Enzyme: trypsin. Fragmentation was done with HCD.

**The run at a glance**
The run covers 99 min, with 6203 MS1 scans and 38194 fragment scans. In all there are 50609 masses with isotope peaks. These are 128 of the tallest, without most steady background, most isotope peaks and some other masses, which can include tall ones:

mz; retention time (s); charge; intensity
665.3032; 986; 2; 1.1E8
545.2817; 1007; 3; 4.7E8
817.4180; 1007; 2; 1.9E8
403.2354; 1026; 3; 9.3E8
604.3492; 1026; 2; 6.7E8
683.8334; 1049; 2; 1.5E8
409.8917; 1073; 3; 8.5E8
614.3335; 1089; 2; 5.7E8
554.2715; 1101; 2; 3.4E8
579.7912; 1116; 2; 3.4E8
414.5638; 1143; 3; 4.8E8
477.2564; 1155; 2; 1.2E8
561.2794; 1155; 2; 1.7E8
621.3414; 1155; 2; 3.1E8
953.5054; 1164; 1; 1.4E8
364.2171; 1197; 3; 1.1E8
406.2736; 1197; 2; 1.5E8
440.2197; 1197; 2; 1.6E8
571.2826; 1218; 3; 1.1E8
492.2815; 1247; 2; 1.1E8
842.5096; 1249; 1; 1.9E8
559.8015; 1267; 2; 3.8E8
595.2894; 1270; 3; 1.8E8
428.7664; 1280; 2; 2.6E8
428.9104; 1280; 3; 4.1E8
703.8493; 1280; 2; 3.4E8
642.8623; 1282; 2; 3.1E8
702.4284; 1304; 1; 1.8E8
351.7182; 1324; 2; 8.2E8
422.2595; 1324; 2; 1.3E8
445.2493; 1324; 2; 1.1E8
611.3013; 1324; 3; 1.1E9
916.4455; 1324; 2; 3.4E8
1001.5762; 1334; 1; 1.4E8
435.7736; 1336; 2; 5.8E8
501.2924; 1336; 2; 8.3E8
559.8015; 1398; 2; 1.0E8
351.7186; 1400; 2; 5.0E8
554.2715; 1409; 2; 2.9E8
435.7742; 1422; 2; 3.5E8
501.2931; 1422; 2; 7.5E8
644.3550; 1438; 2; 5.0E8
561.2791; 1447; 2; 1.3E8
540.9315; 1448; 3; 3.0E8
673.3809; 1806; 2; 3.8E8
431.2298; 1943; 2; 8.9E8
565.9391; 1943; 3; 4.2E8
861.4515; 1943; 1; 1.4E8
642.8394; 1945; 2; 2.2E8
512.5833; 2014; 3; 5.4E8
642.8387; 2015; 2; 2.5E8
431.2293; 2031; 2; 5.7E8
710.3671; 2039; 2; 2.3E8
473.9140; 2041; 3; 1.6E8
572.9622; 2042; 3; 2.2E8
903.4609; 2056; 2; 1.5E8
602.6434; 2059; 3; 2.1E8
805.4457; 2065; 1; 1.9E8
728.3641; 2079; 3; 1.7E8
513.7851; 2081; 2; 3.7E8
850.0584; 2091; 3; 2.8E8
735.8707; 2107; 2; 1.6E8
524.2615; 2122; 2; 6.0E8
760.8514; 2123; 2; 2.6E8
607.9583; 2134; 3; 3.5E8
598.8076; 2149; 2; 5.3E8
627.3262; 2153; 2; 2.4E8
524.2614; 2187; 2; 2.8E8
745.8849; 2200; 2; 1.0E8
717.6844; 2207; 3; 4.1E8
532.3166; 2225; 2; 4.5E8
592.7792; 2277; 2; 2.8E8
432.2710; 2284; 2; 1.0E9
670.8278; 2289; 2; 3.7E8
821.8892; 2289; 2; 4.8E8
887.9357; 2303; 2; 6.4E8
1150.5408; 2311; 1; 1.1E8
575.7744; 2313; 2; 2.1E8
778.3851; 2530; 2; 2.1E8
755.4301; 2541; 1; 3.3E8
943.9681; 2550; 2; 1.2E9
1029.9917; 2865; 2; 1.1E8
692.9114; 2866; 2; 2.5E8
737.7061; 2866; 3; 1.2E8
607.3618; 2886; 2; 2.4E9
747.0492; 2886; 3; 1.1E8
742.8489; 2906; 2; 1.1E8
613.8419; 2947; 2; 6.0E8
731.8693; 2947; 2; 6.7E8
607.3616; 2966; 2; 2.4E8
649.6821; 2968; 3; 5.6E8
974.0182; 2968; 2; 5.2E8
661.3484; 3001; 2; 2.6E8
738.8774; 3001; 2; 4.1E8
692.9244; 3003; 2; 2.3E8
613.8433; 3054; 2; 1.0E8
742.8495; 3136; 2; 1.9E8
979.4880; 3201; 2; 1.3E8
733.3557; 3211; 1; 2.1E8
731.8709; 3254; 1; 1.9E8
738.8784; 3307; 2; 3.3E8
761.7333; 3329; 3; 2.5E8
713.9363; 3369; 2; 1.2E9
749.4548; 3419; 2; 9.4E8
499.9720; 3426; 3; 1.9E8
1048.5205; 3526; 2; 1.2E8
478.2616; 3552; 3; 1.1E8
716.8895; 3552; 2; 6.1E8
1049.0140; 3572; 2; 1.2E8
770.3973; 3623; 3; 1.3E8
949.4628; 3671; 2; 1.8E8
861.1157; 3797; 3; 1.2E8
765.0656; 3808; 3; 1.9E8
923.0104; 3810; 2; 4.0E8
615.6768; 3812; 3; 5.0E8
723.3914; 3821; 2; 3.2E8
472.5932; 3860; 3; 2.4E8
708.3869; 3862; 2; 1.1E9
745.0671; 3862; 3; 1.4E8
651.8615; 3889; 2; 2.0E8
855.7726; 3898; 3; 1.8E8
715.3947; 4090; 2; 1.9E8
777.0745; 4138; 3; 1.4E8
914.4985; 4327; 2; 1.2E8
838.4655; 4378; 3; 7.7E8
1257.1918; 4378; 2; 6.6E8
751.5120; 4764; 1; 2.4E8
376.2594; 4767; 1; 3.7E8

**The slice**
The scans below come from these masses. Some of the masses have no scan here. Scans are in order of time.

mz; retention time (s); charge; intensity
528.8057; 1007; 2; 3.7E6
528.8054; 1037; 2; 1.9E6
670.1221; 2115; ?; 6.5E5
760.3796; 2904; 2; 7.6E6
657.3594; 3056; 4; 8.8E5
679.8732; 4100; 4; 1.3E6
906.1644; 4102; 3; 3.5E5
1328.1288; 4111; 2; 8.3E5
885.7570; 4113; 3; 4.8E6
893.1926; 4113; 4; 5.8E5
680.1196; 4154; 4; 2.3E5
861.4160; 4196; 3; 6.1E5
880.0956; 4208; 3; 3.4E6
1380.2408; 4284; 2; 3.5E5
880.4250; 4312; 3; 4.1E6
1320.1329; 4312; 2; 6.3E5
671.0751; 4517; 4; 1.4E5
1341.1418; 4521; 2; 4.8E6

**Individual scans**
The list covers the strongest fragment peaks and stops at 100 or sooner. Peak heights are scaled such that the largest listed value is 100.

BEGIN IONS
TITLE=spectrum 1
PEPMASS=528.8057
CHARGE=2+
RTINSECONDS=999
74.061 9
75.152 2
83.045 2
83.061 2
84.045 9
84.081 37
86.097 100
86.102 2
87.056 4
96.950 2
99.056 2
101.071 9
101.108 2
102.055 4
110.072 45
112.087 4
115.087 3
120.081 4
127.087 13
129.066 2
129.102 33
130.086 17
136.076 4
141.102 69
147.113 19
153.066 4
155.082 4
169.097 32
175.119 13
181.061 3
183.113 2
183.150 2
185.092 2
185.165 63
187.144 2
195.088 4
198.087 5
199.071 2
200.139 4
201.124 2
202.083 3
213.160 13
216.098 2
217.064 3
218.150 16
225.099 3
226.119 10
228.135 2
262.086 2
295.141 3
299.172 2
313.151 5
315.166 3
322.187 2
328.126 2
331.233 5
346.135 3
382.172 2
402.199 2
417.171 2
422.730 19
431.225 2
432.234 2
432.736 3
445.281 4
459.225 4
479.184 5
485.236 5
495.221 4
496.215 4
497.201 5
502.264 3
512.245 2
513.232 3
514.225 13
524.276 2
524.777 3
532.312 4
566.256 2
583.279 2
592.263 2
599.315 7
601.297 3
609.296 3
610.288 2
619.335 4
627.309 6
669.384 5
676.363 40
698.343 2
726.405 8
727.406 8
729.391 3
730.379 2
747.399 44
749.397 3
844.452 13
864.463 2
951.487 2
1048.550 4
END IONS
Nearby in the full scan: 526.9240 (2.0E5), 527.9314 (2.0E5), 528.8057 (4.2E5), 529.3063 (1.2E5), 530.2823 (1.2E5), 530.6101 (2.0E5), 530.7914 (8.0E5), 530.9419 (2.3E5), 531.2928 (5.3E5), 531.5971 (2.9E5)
Candidate: VLPAGSSNLAK
Confidence: 0.50
Could also be: VIPAGSSNLAK - 0.50
These differ only by I and L, which have the same mass.
What each peak is under the best match:
m/z 84.081: K-NH3 immonium
m/z 86.097: L/I immonium
m/z 87.056: N immonium
m/z 101.071: internal AG-CO
m/z 101.108: K immonium
m/z 129.066: internal AG
m/z 129.102: y1-H2O
m/z 130.086: y1-NH3
m/z 141.102: internal PA-CO
m/z 147.113: y1
m/z 169.097: internal PA
m/z 185.165: a2
m/z 198.087: internal AGS-H2O
m/z 200.139: y2-H2O
m/z 201.124: y2-NH3
m/z 202.083: internal SN
m/z 213.160: b2
m/z 216.098: internal AGS
m/z 218.150: y2
m/z 226.119: internal PAG
m/z 228.135: internal NL
m/z 299.172: internal NLA
m/z 313.151: internal PAGS
m/z 315.166: internal SNL
m/z 331.233: y3
m/z 346.135: internal GSSN
m/z 402.199: internal SSNL
m/z 422.730: y9 2+
m/z 445.281: y4
m/z 514.225: internal PAGSSN
m/z 532.312: y5
m/z 619.335: y6
m/z 676.363: y7
m/z 729.391: y8-H2O
m/z 730.379: y8-NH3
m/z 747.399: y8
m/z 844.452: y9

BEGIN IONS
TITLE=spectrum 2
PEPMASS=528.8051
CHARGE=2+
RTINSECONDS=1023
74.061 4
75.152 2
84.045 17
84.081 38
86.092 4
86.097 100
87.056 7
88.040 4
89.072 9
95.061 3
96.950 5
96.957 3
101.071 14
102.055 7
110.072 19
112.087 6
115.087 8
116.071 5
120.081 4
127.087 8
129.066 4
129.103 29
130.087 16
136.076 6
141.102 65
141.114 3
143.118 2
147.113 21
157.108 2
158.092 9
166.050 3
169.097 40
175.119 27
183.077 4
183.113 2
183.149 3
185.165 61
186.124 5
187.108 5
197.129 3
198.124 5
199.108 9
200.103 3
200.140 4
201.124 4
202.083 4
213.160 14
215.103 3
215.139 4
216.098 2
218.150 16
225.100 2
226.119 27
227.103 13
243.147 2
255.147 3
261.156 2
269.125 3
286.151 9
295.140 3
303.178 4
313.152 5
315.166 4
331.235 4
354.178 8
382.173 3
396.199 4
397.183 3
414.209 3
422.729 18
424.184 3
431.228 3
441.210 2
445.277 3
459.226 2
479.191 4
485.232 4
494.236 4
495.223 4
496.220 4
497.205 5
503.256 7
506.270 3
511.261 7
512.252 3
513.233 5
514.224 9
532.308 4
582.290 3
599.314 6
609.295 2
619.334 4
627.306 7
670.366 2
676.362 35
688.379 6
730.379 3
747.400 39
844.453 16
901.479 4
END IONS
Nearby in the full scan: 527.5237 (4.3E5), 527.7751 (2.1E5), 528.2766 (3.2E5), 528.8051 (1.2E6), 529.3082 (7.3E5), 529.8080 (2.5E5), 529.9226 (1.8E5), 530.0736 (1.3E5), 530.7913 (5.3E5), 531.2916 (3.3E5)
Candidate: VLPAGSSNLAK
Confidence: 0.50
Could also be: VIPAGSSNLAK - 0.50
These differ only by I and L, which have the same mass.
What each peak is under the best match:
m/z 84.081: K-NH3 immonium
m/z 86.097: L/I immonium
m/z 87.056: N immonium
m/z 129.103: y1-H2O
m/z 130.087: y1-NH3
m/z 147.113: y1
m/z 185.165: a2
m/z 200.140: y2-H2O
m/z 201.124: y2-NH3
m/z 213.160: b2
m/z 216.098: internal AGS
m/z 218.150: y2
m/z 226.119: internal PAG
m/z 313.152: internal PAGS
m/z 315.166: internal SNL
m/z 331.235: y3
m/z 422.729: y9 2+
m/z 445.277: y4
m/z 514.224: internal PAGSSN
m/z 532.308: y5
m/z 676.362: y7
m/z 730.379: y8-NH3
m/z 747.400: y8
m/z 844.453: y9

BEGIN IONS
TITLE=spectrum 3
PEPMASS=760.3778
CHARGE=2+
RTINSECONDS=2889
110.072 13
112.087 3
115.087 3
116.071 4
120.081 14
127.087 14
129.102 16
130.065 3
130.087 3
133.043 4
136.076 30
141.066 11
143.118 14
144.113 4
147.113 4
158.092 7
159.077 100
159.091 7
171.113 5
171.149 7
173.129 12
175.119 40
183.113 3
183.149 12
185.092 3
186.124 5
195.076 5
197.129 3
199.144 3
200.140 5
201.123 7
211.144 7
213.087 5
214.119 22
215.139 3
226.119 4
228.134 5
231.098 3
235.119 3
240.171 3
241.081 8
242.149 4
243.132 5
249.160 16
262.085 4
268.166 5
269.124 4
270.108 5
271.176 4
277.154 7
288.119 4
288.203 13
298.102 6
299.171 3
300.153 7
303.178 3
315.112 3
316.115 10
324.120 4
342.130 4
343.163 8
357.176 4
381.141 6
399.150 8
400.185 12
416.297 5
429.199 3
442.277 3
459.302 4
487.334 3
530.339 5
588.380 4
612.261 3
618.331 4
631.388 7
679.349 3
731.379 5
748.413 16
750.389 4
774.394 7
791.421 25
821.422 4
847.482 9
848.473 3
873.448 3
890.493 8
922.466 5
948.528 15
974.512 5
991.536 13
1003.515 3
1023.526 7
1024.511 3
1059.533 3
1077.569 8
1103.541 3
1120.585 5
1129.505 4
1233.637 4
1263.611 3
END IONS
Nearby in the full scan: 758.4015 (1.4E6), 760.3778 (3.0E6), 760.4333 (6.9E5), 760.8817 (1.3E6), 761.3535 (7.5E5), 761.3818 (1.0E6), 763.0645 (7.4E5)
Candidate: LYISYTC[Carbamidomethyl]PFAQR via the M+1 peak
Confidence: 0.25
What each peak is:
m/z 112.087: R-NH3 immonium
m/z 120.081: F immonium
m/z 133.043: C(cam) immonium
m/z 136.076: Y immonium
m/z 158.092: y1-NH3
m/z 175.119: y1
m/z 249.160: a2
m/z 277.154: b2
m/z 303.178: y2
m/z 618.331: y5
m/z 1129.505: y9

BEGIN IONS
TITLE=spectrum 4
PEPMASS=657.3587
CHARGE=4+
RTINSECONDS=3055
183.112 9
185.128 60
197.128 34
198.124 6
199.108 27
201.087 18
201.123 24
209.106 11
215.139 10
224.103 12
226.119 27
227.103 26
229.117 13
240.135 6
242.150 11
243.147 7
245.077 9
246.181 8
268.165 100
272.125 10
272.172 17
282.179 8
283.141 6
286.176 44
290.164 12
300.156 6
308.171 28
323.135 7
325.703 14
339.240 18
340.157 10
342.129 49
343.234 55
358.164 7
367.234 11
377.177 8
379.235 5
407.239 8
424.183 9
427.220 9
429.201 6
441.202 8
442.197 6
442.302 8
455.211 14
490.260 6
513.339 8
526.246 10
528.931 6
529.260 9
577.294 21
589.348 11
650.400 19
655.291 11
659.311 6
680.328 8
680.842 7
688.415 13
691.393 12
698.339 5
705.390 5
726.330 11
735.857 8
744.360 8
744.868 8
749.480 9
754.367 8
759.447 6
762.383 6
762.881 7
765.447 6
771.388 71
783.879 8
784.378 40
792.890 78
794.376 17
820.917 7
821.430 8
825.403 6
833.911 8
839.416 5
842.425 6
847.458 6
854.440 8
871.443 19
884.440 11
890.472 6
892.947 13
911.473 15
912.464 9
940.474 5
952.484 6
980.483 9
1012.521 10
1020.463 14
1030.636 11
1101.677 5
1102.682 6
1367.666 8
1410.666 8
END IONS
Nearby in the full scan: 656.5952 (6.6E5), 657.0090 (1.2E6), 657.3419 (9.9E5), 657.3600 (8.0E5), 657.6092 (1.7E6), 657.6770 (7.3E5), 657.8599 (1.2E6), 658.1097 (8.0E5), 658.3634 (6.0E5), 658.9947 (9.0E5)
Candidate: VPEDLAEAITDNKEAPAIVHAVPVK
Confidence: 0.90
What each peak is:
m/z 197.128: b2
m/z 246.181: y2
m/z 325.703: y6 2+
m/z 343.234: y3
m/z 441.202: b4
m/z 442.302: y4
m/z 513.339: y5
m/z 650.400: y6
m/z 754.367: b7
m/z 825.403: b8
m/z 1030.636: y10
m/z 1101.677: y11
m/z 1102.682: y11 M+1

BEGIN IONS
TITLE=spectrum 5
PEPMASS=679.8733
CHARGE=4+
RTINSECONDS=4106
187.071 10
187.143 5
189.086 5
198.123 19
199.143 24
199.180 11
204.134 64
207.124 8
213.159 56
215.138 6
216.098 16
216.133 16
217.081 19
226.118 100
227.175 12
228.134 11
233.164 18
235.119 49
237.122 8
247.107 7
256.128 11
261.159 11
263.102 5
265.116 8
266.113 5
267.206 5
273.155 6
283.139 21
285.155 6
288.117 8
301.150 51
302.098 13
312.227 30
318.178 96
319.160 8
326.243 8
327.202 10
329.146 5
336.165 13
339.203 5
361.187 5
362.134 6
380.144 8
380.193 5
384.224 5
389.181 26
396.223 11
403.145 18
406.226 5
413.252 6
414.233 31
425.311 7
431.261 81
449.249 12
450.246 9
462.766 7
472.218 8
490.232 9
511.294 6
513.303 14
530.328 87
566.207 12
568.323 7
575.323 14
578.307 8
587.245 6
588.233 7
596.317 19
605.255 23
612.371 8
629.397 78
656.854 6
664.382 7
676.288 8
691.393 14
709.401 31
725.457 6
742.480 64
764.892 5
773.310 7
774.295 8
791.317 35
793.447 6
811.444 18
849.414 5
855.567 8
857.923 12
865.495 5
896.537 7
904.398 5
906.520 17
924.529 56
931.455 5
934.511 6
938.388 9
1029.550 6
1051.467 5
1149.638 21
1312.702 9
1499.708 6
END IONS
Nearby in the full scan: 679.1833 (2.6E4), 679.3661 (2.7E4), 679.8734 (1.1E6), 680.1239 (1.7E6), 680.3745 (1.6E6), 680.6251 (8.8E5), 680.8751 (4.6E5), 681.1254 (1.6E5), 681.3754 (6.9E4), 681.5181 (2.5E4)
Candidate: SKPHTLFLPQYTDADFILVVLNGK
Confidence: 0.99
What each peak is:
m/z 187.071: internal DA
m/z 187.143: internal TL-CO
m/z 189.086: internal TD-CO
m/z 198.123: b2-H2O
m/z 199.143: internal VV
m/z 199.180: internal IL-CO
m/z 204.134: y2
m/z 207.124: internal PH-CO
m/z 213.159: internal LV
m/z 215.138: internal TL
m/z 216.133: b2
m/z 217.081: internal TD
m/z 226.118: internal PQ
m/z 227.175: internal IL
m/z 228.134: internal LN
m/z 233.164: internal LF-CO
m/z 235.119: internal PH
m/z 237.122: internal YT-CO
m/z 247.107: internal YT-H2O
m/z 261.159: internal LF
m/z 263.102: internal DF
m/z 265.116: internal YT
m/z 285.155: internal LNG
m/z 288.117: internal TDA
m/z 301.150: y3-NH3
m/z 302.098: internal DAD
m/z 312.227: internal LVV
m/z 318.178: y3
m/z 326.243: internal ILV
m/z 327.202: internal VLN
m/z 336.165: internal PHT
m/z 339.203: internal LPQ
m/z 362.134: internal YTD-H2O
m/z 380.144: internal YTD
m/z 384.224: internal VLNG
m/z 389.181: internal PQY
m/z 403.145: internal TDAD
m/z 406.226: b7 2+
m/z 413.252: y4-H2O
m/z 414.233: y4-NH3
m/z 425.311: internal ILVV
m/z 431.261: y4
m/z 449.249: internal PHTL
m/z 450.246: b4
m/z 462.766: b8 2+
m/z 511.294: b9 2+
m/z 513.303: y5-NH3
m/z 530.328: y5
m/z 575.323: b10 2+
m/z 596.317: internal PHTLF
m/z 605.255: internal PQYTD
m/z 612.371: y6-NH3
m/z 629.397: y6
m/z 656.854: b11 2+
m/z 664.382: b6
m/z 676.288: internal PQYTDA
m/z 709.401: internal PHTLFL
m/z 725.457: y7-NH3
m/z 742.480: y7
m/z 764.892: b13 2+
m/z 811.444: b7
m/z 849.414: b15-NH3 2+
m/z 855.567: y8
m/z 857.923: b15 2+
m/z 896.537: a8
m/z 906.520: b8-H2O
m/z 924.529: b8
m/z 931.455: b16 2+
m/z 1149.638: b10
m/z 1312.702: b11

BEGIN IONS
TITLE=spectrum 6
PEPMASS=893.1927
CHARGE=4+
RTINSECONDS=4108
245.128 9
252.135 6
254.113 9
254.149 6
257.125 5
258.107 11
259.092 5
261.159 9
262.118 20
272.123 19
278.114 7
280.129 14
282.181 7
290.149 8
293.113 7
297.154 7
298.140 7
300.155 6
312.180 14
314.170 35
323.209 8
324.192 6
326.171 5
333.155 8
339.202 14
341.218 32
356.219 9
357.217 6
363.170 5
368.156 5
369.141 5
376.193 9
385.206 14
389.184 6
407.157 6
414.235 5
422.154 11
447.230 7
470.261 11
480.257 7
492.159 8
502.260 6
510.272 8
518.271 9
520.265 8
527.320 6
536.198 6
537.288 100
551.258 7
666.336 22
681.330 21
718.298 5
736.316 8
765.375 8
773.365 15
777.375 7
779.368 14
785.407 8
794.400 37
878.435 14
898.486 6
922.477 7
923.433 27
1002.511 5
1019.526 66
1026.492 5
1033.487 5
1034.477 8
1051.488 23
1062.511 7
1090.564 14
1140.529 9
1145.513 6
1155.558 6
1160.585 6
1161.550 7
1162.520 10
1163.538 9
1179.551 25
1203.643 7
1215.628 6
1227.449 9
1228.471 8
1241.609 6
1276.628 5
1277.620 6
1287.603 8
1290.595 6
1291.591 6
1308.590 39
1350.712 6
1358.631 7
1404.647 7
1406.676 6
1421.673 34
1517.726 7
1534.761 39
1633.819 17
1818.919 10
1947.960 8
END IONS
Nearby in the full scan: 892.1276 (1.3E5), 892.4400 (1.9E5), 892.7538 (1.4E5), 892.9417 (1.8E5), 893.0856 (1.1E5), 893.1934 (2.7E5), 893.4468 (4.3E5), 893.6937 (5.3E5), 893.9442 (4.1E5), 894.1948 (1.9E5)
Candidate: NILEAAFNTNYEEIEK[Carbamidomethyl]VLLEQQEQEPQHR
Confidence: 0.50
Could also be: NILEAAFNTNYE[Carbamidomethyl]EIEKVLLEQQEQEPQHR - 0.10; NILEAAFNTNYEE[Carbamidomethyl]IEKVLLEQQEQEPQHR - 0.10; NILEAAFNTNYEEIE[Carbamidomethyl]KVLLEQQEQEPQHR - 0.05
Too few site-determining ions to place the modification firmly.
What each peak is under the best match:
m/z 254.113: internal EAA-H2O
m/z 257.125: internal QQ
m/z 258.107: internal EQ
m/z 259.092: internal EE
m/z 262.118: internal FN
m/z 272.123: internal EAA
m/z 278.114: internal NY
m/z 290.149: internal AAF
m/z 293.113: internal YE
m/z 312.180: y2
m/z 314.170: internal LEA
m/z 323.209: b3-H2O
m/z 324.192: b3-NH3
m/z 333.155: internal AFN
m/z 341.218: b3
m/z 356.219: internal ILE
m/z 385.206: internal LEAA
m/z 389.184: y6-NH3 2+
m/z 407.157: internal NYE
m/z 414.235: internal EK[Carbamidomethyl]V
m/z 422.154: internal YEE
m/z 470.261: b4
m/z 520.265: y4-NH3
m/z 527.320: internal IEK[Carbamidomethyl]V
m/z 536.198: internal NYEE
m/z 537.288: y4
m/z 666.336: y5
m/z 794.400: y6
m/z 923.433: y7
m/z 1033.487: y8-H2O
m/z 1034.477: y8-NH3
m/z 1051.488: y8
m/z 1161.550: y9-H2O
m/z 1162.520: y9-NH3
m/z 1179.551: y9
m/z 1241.609: y19 2+
m/z 1290.595: y10-H2O
m/z 1291.591: y10-H2O M+1
m/z 1308.590: y10
m/z 1404.647: y11-NH3
m/z 1421.673: y11
m/z 1517.726: y12-NH3
m/z 1534.761: y12
m/z 1633.819: y13
m/z 1818.919: y14
m/z 1947.960: y15

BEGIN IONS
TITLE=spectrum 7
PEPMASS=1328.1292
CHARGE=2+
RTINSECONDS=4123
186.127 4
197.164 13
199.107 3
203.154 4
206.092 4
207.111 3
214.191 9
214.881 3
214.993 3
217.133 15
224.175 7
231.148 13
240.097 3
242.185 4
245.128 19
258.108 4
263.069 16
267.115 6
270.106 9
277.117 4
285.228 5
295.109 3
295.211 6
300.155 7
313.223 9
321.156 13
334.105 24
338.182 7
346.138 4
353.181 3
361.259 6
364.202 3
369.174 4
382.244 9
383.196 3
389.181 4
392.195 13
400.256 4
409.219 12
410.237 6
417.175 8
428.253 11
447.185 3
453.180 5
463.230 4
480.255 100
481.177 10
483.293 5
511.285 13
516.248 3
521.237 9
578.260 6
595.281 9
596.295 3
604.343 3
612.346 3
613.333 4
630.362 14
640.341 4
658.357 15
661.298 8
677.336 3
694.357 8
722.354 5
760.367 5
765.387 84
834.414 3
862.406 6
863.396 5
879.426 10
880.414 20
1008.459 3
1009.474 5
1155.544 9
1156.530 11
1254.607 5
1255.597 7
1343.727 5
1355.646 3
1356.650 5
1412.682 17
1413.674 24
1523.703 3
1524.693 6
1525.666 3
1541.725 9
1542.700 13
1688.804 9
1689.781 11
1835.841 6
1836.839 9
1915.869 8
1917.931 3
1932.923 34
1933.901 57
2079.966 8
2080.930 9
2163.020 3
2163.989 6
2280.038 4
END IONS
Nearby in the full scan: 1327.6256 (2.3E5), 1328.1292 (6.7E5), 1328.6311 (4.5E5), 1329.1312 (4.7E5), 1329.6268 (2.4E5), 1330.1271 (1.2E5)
Candidate: KIADM[Oxidation]FPFFEGTVFEN[Deamidated]GIDAAYR
Confidence: 0.99
What each peak is:
m/z 214.191: a2
m/z 217.133: internal FP-CO
m/z 224.175: b2-H2O
m/z 242.185: b2
m/z 245.128: internal FP
m/z 258.108: internal DAA
m/z 263.069: internal DM[Oxidation]
m/z 267.115: internal M[Oxidation]F-CO
m/z 277.117: internal FE
m/z 285.228: a3
m/z 295.109: internal M[Oxidation]F
m/z 295.211: b3-H2O
m/z 300.155: internal IAD
m/z 313.223: b3
m/z 321.156: y2-NH3
m/z 334.105: internal ADM[Oxidation]
m/z 338.182: y2
m/z 392.195: y3-NH3
m/z 400.256: a4
m/z 409.219: y3
m/z 410.237: b4-H2O
m/z 428.253: b4
m/z 463.230: y4-NH3
m/z 480.255: y4
m/z 481.177: internal ADM[Oxidation]F
m/z 511.285: b5-CH4SO
m/z 521.237: internal PFFE
m/z 578.260: y5-NH3
m/z 595.281: y5
m/z 658.357: b6-CH4SO
m/z 694.357: a6
m/z 722.354: b6
m/z 765.387: y7
m/z 862.406: y8-H2O
m/z 863.396: y8-NH3
m/z 879.426: b15-H2O 2+
m/z 880.414: y8
m/z 1009.474: y9
m/z 1156.530: y10
m/z 1255.597: y11
m/z 1356.650: y12
m/z 1413.674: y13
m/z 1524.693: y14-H2O
m/z 1525.666: y14-NH3
m/z 1542.700: y14
m/z 1689.781: y15
m/z 1836.839: y16
m/z 1915.869: y17-H2O
m/z 1933.901: y17
m/z 2080.930: y18
m/z 2163.989: y19-CH4SO

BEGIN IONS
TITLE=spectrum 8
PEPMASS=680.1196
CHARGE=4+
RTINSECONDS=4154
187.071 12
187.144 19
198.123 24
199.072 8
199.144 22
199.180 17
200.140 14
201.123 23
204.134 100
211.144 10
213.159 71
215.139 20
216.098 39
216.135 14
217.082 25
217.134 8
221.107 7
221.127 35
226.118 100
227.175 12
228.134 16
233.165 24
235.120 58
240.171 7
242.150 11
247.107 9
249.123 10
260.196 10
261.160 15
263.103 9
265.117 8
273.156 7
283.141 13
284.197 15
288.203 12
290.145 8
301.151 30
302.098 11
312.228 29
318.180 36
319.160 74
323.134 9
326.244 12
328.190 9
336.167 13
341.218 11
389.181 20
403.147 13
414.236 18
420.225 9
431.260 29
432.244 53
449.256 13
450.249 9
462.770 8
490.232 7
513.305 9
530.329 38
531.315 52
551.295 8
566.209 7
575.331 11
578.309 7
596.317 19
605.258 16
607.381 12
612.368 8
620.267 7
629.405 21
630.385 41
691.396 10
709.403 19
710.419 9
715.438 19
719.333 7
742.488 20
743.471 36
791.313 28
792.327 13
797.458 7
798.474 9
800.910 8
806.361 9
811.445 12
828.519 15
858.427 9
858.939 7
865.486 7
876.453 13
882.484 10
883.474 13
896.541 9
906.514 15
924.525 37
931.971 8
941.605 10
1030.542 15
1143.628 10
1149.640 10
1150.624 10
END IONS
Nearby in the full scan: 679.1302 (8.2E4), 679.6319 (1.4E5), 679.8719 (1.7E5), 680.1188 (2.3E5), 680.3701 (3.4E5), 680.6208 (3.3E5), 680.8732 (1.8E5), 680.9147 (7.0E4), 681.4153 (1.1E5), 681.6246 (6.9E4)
Relative to scan 5, this peptide measures about 0.99 Da heavier. The peaks in common include that scan's b2, b4, b7, b8, b8 2+, b10, b10 2+ and y2. Shifted by that mass: scan 5's y3 to 319.160, y4 to 432.244, y5 to 531.315, y6 to 630.385, y7 to 743.471.
Candidate: SKPHTLFLPQYTDADFILVVLN[Deamidated]GK
Confidence: 0.95
What each peak is:
m/z 198.123: b2-H2O
m/z 204.134: y2
m/z 216.135: b2
m/z 301.151: y3-H2O
m/z 302.098: internal DAD
m/z 312.228: internal LVV
m/z 319.160: y3
m/z 326.244: internal ILV
m/z 328.190: internal VLN[Deamidated]
m/z 336.167: internal PHT
m/z 389.181: internal PQY
m/z 403.147: internal TDAD
m/z 414.236: y4-H2O
m/z 432.244: y4
m/z 449.256: internal PHTL
m/z 450.249: b4
m/z 462.770: b8 2+
m/z 490.232: internal PQYT
m/z 531.315: y5
m/z 551.295: b5
m/z 575.331: b10 2+
m/z 596.317: internal PHTLF
m/z 605.258: internal PQYTD
m/z 630.385: y6
m/z 709.403: internal PHTLFL
m/z 743.471: y7
m/z 811.445: b7
m/z 896.541: a8
m/z 906.514: b8-H2O
m/z 924.525: b8
m/z 1143.628: b20 2+
m/z 1149.640: b10

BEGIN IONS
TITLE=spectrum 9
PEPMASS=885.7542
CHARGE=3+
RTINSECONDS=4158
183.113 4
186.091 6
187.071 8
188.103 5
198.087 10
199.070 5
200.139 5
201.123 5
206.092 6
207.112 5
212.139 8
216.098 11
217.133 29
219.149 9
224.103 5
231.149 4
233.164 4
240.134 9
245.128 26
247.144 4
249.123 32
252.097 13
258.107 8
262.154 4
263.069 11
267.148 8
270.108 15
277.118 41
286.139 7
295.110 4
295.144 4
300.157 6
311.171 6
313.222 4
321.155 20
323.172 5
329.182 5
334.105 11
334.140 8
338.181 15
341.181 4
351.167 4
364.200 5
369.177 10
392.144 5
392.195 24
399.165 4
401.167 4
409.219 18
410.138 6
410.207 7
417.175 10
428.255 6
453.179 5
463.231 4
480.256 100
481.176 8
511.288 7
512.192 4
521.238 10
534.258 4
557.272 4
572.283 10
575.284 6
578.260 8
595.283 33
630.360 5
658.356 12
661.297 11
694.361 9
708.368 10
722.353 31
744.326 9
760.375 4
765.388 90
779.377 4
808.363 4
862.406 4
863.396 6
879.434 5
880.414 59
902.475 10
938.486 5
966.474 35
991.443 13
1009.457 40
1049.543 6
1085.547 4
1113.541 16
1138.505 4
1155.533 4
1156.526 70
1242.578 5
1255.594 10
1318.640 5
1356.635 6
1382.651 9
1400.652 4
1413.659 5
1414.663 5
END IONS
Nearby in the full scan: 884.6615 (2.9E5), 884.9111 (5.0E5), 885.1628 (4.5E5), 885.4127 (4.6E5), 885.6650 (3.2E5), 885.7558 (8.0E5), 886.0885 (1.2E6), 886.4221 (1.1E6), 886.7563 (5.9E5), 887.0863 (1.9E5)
The same neutral mass as scan 7, at another charge. Shared peaks include scan 7's y5, y7, y8, y9, y10, y11, y12 and y13.
Candidate: KIADM[Oxidation]FPFFEGTVFEN[Deamidated]GIDAAYR
Confidence: 0.98
What each peak is:
m/z 183.113: internal TV-H2O
m/z 187.071: internal AD
m/z 201.123: internal TV
m/z 217.133: internal FP-CO
m/z 219.149: internal VF-CO
m/z 245.128: internal FP
m/z 247.144: internal VF
m/z 249.123: internal FE-CO
m/z 258.107: internal DAA
m/z 263.069: internal DM[Oxidation]
m/z 267.148: internal FF-CO
m/z 277.118: internal FE
m/z 286.139: internal N[Deamidated]GI
m/z 295.110: internal M[Oxidation]F
m/z 295.144: internal FF
m/z 300.157: internal IAD
m/z 313.222: b3
m/z 321.155: y2-NH3
m/z 334.105: internal ADM[Oxidation]
m/z 334.140: internal FEG
m/z 338.181: y2
m/z 392.144: internal FEN[Deamidated]
m/z 392.195: y3-NH3
m/z 401.167: internal N[Deamidated]GID
m/z 409.219: y3
m/z 410.138: internal DM[Oxidation]F
m/z 410.207: b7 2+
m/z 463.231: y4-NH3
m/z 480.256: y4
m/z 481.176: internal ADM[Oxidation]F
m/z 511.288: b5-CH4SO
m/z 521.238: internal PFFE
m/z 557.272: b9 2+
m/z 575.284: b5
m/z 578.260: y5-NH3
m/z 595.283: y5
m/z 658.356: b6-CH4SO
m/z 694.361: a6
m/z 708.368: y6
m/z 722.353: b6
m/z 765.388: y7
m/z 862.406: y8-H2O
m/z 863.396: y8-NH3
m/z 880.414: y8
m/z 902.475: b8-CH4SO
m/z 966.474: b8
m/z 991.443: y9-H2O
m/z 1009.457: y9
m/z 1049.543: b9-CH4SO
m/z 1085.547: a9
m/z 1113.541: b9
m/z 1138.505: y10-H2O
m/z 1156.526: y10
m/z 1242.578: b10
m/z 1255.594: y11
m/z 1356.635: y12
m/z 1382.651: b12-H2O
m/z 1400.652: b12
m/z 1413.659: y13
m/z 1414.663: y13 M+1

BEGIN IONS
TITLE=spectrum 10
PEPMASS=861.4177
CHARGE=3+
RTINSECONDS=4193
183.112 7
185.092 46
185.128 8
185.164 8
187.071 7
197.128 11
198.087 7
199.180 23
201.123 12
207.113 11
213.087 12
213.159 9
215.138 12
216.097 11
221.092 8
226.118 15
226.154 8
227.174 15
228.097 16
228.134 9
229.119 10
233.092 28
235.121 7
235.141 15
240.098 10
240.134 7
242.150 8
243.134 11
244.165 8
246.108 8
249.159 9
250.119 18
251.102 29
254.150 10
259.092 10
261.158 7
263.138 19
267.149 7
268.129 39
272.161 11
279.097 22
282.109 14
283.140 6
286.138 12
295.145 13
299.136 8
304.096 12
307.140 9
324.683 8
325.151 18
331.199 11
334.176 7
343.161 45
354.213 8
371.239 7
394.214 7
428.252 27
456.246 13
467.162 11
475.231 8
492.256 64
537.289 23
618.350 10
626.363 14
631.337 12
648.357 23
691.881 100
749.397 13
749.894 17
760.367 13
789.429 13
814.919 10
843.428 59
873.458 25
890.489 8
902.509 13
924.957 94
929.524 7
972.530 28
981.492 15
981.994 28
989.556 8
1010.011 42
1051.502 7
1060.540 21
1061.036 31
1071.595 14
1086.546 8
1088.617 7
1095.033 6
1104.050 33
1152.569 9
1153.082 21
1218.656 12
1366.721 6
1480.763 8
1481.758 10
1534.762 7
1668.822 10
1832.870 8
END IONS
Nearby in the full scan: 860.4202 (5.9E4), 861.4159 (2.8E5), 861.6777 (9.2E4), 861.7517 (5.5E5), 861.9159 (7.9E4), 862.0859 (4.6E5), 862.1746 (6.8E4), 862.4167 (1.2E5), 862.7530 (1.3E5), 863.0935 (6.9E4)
Candidate: YDPSTGIYGMDFFVVLERPGYR
Confidence: 0.99
What each peak is:
m/z 185.092: internal PS
m/z 185.164: internal VL-CO
m/z 213.087: internal DP
m/z 213.159: internal VL
m/z 215.138: internal LE-CO
m/z 221.092: internal YG
m/z 228.097: internal STG-H2O
m/z 243.134: internal LE
m/z 246.108: internal STG
m/z 251.102: a2
m/z 254.150: internal TGI-H2O
m/z 267.149: internal FF-CO
m/z 268.129: internal PST-H2O
m/z 272.161: internal TGI
m/z 279.097: b2
m/z 286.138: internal PST
m/z 295.145: internal FF
m/z 304.096: internal GMD
m/z 324.683: y5 2+
m/z 334.176: internal GIY
m/z 343.161: internal PSTG
m/z 394.214: internal FFV
m/z 456.246: internal PSTGI
m/z 467.162: internal YGMD
m/z 475.231: y4-NH3
m/z 492.256: y4
m/z 618.350: y10 2+
m/z 631.337: y5-NH3
m/z 648.357: y5
m/z 691.881: y11 2+
m/z 749.397: y12 2+
m/z 749.894: y12 2+ M+1
m/z 760.367: y6-NH3
m/z 814.919: y13 2+
m/z 843.428: y14 2+
m/z 873.458: y7-NH3
m/z 890.489: y7
m/z 924.957: y15 2+
m/z 972.530: y8-NH3
m/z 981.492: y16 2+
m/z 981.994: y16 2+ M+1
m/z 989.556: y8
m/z 1010.011: y17 2+
m/z 1060.540: y18 2+
m/z 1061.036: y18 2+ M+1
m/z 1071.595: y9-NH3
m/z 1088.617: y9
m/z 1095.033: y19-H2O 2+
m/z 1104.050: y19 2+
m/z 1152.569: y20 2+
m/z 1218.656: y10-NH3
m/z 1480.763: y12-NH3
m/z 1481.758: y12-NH3 M+1
m/z 1668.822: y14-NH3

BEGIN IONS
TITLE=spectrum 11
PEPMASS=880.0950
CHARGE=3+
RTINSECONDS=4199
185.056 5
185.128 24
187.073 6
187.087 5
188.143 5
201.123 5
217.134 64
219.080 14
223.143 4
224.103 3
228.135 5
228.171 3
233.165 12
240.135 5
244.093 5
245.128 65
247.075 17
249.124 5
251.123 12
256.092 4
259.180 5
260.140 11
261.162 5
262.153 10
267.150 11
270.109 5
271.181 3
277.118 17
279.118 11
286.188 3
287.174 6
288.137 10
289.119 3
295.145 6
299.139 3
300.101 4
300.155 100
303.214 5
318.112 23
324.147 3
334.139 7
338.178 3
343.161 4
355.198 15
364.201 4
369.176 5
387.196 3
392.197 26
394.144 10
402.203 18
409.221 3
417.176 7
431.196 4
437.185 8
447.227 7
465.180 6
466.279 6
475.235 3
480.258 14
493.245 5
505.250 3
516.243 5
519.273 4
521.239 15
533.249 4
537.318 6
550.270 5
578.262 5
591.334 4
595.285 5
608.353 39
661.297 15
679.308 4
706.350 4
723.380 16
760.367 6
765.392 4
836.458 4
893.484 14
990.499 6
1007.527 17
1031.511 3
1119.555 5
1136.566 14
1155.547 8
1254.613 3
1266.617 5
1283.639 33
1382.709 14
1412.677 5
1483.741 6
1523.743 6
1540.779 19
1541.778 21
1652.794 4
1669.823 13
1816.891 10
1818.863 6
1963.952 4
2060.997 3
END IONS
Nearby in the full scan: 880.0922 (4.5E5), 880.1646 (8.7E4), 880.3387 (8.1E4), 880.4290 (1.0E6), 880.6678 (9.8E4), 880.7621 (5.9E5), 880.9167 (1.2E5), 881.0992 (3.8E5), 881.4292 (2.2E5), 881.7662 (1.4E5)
Candidate: unassigned

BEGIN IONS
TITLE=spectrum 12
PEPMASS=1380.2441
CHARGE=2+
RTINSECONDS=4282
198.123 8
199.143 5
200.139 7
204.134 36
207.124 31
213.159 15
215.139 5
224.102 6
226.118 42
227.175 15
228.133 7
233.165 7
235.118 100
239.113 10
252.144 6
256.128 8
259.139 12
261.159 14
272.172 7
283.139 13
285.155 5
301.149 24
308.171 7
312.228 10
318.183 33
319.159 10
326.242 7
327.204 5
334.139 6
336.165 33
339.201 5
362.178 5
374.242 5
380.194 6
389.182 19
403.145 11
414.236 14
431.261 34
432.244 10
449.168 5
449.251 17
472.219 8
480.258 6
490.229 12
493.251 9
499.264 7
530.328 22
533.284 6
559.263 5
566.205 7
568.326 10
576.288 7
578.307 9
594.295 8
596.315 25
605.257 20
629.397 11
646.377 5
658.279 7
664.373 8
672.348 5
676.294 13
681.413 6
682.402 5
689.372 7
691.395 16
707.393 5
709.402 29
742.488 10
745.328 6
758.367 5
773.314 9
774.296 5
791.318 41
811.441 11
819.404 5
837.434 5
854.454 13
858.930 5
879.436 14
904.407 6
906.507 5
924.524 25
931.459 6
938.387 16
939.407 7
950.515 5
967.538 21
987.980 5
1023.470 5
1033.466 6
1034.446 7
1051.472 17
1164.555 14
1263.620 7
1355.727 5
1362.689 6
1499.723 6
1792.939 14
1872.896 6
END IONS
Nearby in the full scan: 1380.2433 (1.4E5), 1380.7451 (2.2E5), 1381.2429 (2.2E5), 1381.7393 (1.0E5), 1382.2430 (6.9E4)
Compared with scan 5, the neutral mass is about 43.01 Da heavier. Shared peaks include that scan's y2, y3, y4, y5, y6 and y7. Shifted by that mass: scan 5's b2 to 259.139, b4 to 493.251, b6 to 707.393, b7 to 854.454, b8 to 967.538.
Candidate: SK[Carbamyl]PHTLFLPQYTDADFILVVLNGK
Confidence: 0.80
Could also be: [Carbamyl]-SKPHTLFLPQYTDADFILVVLNGK - 0.10
Too few site-determining ions to place the modification firmly.
What each peak is under the best match:
m/z 204.134: y2
m/z 259.139: b2
m/z 285.155: internal LNG
m/z 301.149: y3-NH3
m/z 312.228: internal LVV
m/z 318.183: y3
m/z 326.242: internal ILV
m/z 327.204: internal VLN
m/z 334.139: internal ADF
m/z 336.165: internal PHT
m/z 339.201: internal LPQ
m/z 374.242: internal LFL
m/z 389.182: internal PQY
m/z 403.145: internal TDAD
m/z 414.236: y4-NH3
m/z 431.261: y4
m/z 449.168: internal DADF
m/z 449.251: internal PHTL
m/z 490.229: internal PQYT
m/z 493.251: b4
m/z 499.264: internal HTLF
m/z 530.328: y5
m/z 576.288: b5-H2O
m/z 594.295: b5
m/z 596.315: internal PHTLF
m/z 605.257: internal PQYTD
m/z 629.397: y6
m/z 676.294: internal PQYTDA
m/z 689.372: b6-H2O
m/z 707.393: b6
m/z 709.402: internal PHTLFL
m/z 742.488: y7
m/z 837.434: b7-NH3
m/z 854.454: b7
m/z 879.436: b15 2+
m/z 950.515: b8-NH3
m/z 967.538: b8
m/z 1355.727: b11
m/z 1792.939: y16

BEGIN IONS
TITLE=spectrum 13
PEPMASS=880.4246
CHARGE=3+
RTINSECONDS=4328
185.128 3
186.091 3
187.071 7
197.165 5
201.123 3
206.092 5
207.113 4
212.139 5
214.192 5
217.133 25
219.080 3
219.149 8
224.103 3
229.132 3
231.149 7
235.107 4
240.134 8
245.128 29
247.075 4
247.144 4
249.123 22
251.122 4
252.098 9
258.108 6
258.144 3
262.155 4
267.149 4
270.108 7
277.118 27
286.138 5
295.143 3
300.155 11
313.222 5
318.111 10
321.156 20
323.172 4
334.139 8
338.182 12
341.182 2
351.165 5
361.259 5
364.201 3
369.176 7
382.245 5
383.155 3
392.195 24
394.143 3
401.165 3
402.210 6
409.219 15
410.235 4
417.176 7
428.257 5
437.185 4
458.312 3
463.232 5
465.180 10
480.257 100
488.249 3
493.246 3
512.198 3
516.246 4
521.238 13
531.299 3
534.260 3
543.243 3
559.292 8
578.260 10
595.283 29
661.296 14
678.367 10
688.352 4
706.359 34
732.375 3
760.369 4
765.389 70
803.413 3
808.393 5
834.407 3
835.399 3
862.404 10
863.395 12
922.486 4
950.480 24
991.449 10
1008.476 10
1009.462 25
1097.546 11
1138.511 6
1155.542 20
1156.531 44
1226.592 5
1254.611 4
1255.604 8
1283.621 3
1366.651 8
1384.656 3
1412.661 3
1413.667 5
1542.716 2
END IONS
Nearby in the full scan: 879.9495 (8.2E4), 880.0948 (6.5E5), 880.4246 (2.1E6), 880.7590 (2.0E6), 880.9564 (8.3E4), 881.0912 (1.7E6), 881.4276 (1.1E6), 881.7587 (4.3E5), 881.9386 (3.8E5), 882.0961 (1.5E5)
Compared with scan 9, this peptide measures about 15.99 Da lighter. Shared peaks include scan 9's y3, y4, y5, y7, y9, y10, y11 and y13. Moved by the same mass, divided by the ion's charge: scan 9's b5 to 559.292, b6 to 706.359, b7 2+ to 402.210, b8 to 950.480, b9 to 1097.546.
Candidate: KIADMFPFFEGTVFEN[Deamidated]GIDAAYR
Confidence: 0.98
What each peak is:
m/z 185.128: internal IA
m/z 187.071: internal AD
m/z 201.123: internal TV
m/z 207.113: internal AY-CO
m/z 214.192: a2
m/z 217.133: internal FP-CO
m/z 219.080: internal DM-CO
m/z 219.149: internal VF-CO
m/z 235.107: internal AY
m/z 240.134: internal GTV-H2O
m/z 245.128: internal FP
m/z 247.075: internal DM
m/z 247.144: internal VF
m/z 249.123: internal FE-CO
m/z 258.108: internal DAA
m/z 258.144: internal GTV
m/z 267.149: internal FF-CO
m/z 277.118: internal FE
m/z 286.138: internal N[Deamidated]GI
m/z 295.143: internal FF
m/z 300.155: internal IAD
m/z 313.222: b3
m/z 318.111: internal ADM
m/z 321.156: y2-NH3
m/z 334.139: internal FEG
m/z 338.182: y2
m/z 392.195: y3-NH3
m/z 394.143: internal DMF
m/z 401.165: internal N[Deamidated]GID
m/z 402.210: b7 2+
m/z 409.219: y3
m/z 463.232: y4-NH3
m/z 465.180: internal ADMF
m/z 480.257: y4
m/z 521.238: internal PFFE
m/z 531.299: a5
m/z 559.292: b5
m/z 578.260: y5-NH3
m/z 595.283: y5
m/z 678.367: a6
m/z 688.352: b6-H2O
m/z 706.359: b6
m/z 765.389: y7
m/z 803.413: b7
m/z 862.404: y8-H2O
m/z 863.395: y8-NH3
m/z 922.486: a8
m/z 950.480: b8
m/z 991.449: y9-H2O
m/z 1009.462: y9
m/z 1097.546: b9
m/z 1138.511: y10-H2O
m/z 1156.531: y10
m/z 1226.592: b10
m/z 1255.604: y11
m/z 1283.621: b11
m/z 1366.651: b12-H2O
m/z 1384.656: b12
m/z 1413.667: y13
m/z 1542.716: y14

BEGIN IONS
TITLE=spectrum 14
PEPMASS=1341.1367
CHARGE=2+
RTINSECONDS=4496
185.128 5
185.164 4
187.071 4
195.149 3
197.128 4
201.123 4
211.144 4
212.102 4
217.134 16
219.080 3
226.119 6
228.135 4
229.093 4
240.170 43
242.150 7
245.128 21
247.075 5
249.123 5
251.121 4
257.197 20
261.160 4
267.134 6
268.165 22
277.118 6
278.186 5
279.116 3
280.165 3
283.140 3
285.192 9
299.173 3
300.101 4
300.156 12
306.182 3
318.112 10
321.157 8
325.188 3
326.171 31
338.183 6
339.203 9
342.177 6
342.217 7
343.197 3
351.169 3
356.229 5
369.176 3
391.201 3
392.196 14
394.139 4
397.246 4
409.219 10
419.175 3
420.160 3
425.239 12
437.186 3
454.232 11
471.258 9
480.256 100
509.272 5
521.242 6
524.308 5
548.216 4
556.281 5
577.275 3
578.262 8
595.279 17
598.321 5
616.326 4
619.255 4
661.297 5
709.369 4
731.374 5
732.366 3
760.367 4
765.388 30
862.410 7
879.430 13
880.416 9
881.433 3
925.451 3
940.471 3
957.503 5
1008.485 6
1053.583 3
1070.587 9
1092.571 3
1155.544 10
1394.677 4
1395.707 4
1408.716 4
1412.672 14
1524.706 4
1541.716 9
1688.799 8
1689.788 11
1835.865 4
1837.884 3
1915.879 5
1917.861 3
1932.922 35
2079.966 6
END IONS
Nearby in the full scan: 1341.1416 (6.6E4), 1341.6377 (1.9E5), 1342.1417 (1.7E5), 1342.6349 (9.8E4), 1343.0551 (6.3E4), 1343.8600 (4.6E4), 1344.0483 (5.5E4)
Compared with scan 13, this peptide measures about 42.01 Da heavier. The peaks in common include scan 13's y2, y3, y4, y5 and y7.
Candidate: K[Carbamyl]IADMFPFFEGTVFENGIDAAYR
Confidence: 0.70
Could also be: [Carbamyl]-KIADMFPFFEGTVFENGIDAAYR - 0.15
Too few site-determining ions to place the modification firmly.
What each peak is under the best match:
m/z 185.128: internal IA
m/z 187.071: internal AD
m/z 201.123: internal TV
m/z 217.134: internal FP-CO
m/z 219.080: internal DM-CO
m/z 245.128: internal FP
m/z 247.075: internal DM
m/z 249.123: internal FE-CO
m/z 251.121: internal MF-CO
m/z 257.197: a2
m/z 268.165: b2-NH3
m/z 277.118: internal FE
m/z 279.116: internal MF
m/z 285.192: b2
m/z 300.156: internal IAD
m/z 318.112: internal ADM
m/z 321.157: y2-NH3
m/z 338.183: y2
m/z 339.203: b3-NH3
m/z 356.229: b3
m/z 392.196: y3-NH3
m/z 409.219: y3
m/z 454.232: b4-NH3
m/z 471.258: b4
m/z 480.256: y4
m/z 521.242: internal PFFE
m/z 577.275: y5-H2O
m/z 578.262: y5-NH3
m/z 595.279: y5
m/z 765.388: y7
m/z 862.410: y8-NH3
m/z 879.430: y8
m/z 1008.485: y9
m/z 1155.544: y10
m/z 1394.677: y13-H2O
m/z 1412.672: y13
m/z 1524.706: y14-NH3
m/z 1541.716: y14
m/z 1688.799: y15
m/z 1689.788: y15 M+1
m/z 1835.865: y16
m/z 1915.879: y17-NH3
m/z 1932.922: y17
m/z 2079.966: y18

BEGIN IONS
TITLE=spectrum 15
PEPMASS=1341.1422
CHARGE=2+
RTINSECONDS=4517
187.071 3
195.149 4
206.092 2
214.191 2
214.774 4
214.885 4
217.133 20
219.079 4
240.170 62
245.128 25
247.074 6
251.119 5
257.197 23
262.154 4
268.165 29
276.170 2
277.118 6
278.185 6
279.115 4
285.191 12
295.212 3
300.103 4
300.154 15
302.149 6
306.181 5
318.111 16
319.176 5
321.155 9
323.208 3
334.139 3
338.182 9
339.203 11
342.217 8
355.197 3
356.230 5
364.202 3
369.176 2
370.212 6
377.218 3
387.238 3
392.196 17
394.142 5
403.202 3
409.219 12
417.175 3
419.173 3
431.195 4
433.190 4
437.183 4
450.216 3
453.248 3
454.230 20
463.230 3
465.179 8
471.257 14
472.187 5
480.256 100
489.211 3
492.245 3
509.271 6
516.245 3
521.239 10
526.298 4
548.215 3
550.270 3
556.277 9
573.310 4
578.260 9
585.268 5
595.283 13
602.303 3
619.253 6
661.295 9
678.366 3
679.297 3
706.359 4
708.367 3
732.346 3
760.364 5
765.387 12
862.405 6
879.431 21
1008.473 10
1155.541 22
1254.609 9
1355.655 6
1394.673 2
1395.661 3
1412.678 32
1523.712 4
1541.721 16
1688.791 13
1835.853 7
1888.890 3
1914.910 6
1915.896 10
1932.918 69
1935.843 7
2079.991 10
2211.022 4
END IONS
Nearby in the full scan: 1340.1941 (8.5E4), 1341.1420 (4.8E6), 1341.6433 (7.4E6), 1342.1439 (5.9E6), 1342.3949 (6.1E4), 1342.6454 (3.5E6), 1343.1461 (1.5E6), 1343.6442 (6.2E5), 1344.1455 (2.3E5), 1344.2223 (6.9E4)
Compared with scan 13, the neutral mass is about 42.02 Da heavier. The peaks in common include scan 13's y2, y3, y4, y5 and y7.
Candidate: [Carbamyl]-KIADMFPFFEGTVFENGIDAAYR
Confidence: 0.60
Could also be: K[Carbamyl]IADMFPFFEGTVFENGIDAAYR - 0.30
Too few site-determining ions to place the modification firmly.
What each peak is under the best match:
m/z 187.071: internal AD
m/z 217.133: internal FP-CO
m/z 219.079: internal DM-CO
m/z 245.128: internal FP
m/z 247.074: internal DM
m/z 251.119: internal MF-CO
m/z 257.197: a2
m/z 268.165: b2-NH3
m/z 277.118: internal FE
m/z 279.115: internal MF
m/z 285.191: b2
m/z 300.154: internal IAD
m/z 318.111: internal ADM
m/z 321.155: y2-NH3
m/z 334.139: internal FEG
m/z 338.182: y2
m/z 339.203: b3-NH3
m/z 356.230: b3
m/z 392.196: y3-NH3
m/z 394.142: internal DMF
m/z 409.219: y3
m/z 431.195: internal IADM
m/z 453.248: b4-H2O
m/z 454.230: b4-NH3
m/z 463.230: y4-NH3
m/z 465.179: internal ADMF
m/z 471.257: b4
m/z 480.256: y4
m/z 521.239: internal PFFE
m/z 578.260: y5-NH3
m/z 585.268: b5-NH3
m/z 595.283: y5
m/z 708.367: y6
m/z 765.387: y7
m/z 862.405: y8-NH3
m/z 879.431: y8
m/z 1008.473: y9
m/z 1155.541: y10
m/z 1254.609: y11
m/z 1355.655: y12
m/z 1394.673: y13-H2O
m/z 1395.661: y13-NH3
m/z 1412.678: y13
m/z 1523.712: y14-H2O
m/z 1541.721: y14
m/z 1688.791: y15
m/z 1835.853: y16
m/z 1914.910: y17-H2O
m/z 1915.896: y17-NH3
m/z 1932.918: y17
m/z 2079.991: y18
m/z 2211.022: y19

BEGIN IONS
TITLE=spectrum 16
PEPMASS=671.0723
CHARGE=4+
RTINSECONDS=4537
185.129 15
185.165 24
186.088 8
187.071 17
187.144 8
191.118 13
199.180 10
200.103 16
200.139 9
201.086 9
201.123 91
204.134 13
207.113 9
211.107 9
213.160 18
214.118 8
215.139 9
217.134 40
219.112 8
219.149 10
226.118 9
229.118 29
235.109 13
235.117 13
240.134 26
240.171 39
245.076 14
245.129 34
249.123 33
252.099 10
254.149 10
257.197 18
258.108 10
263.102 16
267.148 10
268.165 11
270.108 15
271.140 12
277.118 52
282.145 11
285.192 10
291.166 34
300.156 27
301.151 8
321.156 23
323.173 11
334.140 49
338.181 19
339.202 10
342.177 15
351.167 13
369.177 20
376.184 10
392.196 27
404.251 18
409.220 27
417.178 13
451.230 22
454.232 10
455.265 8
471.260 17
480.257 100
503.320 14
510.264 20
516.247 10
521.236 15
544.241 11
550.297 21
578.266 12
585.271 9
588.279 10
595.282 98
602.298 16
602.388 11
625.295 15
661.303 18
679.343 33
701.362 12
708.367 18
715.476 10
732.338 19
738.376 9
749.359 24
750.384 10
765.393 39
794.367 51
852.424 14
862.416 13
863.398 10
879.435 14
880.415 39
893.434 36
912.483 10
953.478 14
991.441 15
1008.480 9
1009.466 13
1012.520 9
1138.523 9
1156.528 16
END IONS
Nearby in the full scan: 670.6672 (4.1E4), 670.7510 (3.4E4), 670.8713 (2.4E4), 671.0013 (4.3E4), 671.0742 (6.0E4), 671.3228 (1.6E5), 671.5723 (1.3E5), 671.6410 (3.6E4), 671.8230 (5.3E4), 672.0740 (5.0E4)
Relative to scan 13, the neutral mass is about 42.01 Da heavier. Shared peaks include that scan's y2, y3, y4, y5 and y7.
Candidate: K[Carbamyl]IADMFPFFEGTVFENGIDAAYR
Confidence: 0.55
Could also be: [Carbamyl]-KIADMFPFFEGTVFENGIDAAYR - 0.30
Too few site-determining ions to place the modification firmly.
What each peak is under the best match:
m/z 257.197: a2
m/z 258.108: internal DAA
m/z 268.165: b2-NH3
m/z 285.192: b2
m/z 300.156: internal IAD
m/z 321.156: y2-NH3
m/z 334.140: internal FEG
m/z 338.181: y2
m/z 339.202: b3-NH3
m/z 376.184: internal VFE
m/z 392.196: y3-NH3
m/z 409.220: y3
m/z 454.232: b4-NH3
m/z 471.260: b4
m/z 480.257: y4
m/z 521.236: internal PFFE
m/z 578.266: y10 2+
m/z 585.271: b5-NH3
m/z 595.282: y5
m/z 602.298: b5
m/z 708.367: y6
m/z 732.338: b6-NH3
m/z 749.359: b6
m/z 765.393: y7
m/z 862.416: y8-NH3
m/z 879.435: y8
m/z 991.441: y9-NH3
m/z 1008.480: y9
m/z 1138.523: y10-NH3

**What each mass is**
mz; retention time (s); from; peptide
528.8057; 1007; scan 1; VLPAGSSNLAK (I or L uncertain)
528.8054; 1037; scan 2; VLPAGSSNLAK (I or L uncertain)
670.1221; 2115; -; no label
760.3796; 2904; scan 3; LYISYTC[Carbamidomethyl]PFAQR via the M+1 peak (only a guess)
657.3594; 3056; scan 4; VPEDLAEAITDNKEAPAIVHAVPVK
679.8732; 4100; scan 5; SKPHTLFLPQYTDADFILVVLNGK
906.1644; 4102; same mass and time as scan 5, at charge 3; SKPHTLFLPQYTDADFILVVLNGK
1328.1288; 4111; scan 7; KIADM[Oxidation]FPFFEGTVFEN[Deamidated]GIDAAYR
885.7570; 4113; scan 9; KIADM[Oxidation]FPFFEGTVFEN[Deamidated]GIDAAYR
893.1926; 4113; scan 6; NILEAAFNTNYEEIEK[Carbamidomethyl]VLLEQQEQEPQHR (uncertain)
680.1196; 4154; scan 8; SKPHTLFLPQYTDADFILVVLN[Deamidated]GK
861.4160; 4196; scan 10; YDPSTGIYGMDFFVVLERPGYR
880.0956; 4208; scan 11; no label
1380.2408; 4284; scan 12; SK[Carbamyl]PHTLFLPQYTDADFILVVLNGK (site uncertain)
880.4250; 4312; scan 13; KIADMFPFFEGTVFEN[Deamidated]GIDAAYR
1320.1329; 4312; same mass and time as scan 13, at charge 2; KIADMFPFFEGTVFEN[Deamidated]GIDAAYR
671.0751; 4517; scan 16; K[Carbamyl]IADMFPFFEGTVFENGIDAAYR (site uncertain)
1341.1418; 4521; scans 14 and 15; K[Carbamyl]IADMFPFFEGTVFENGIDAAYR (site uncertain)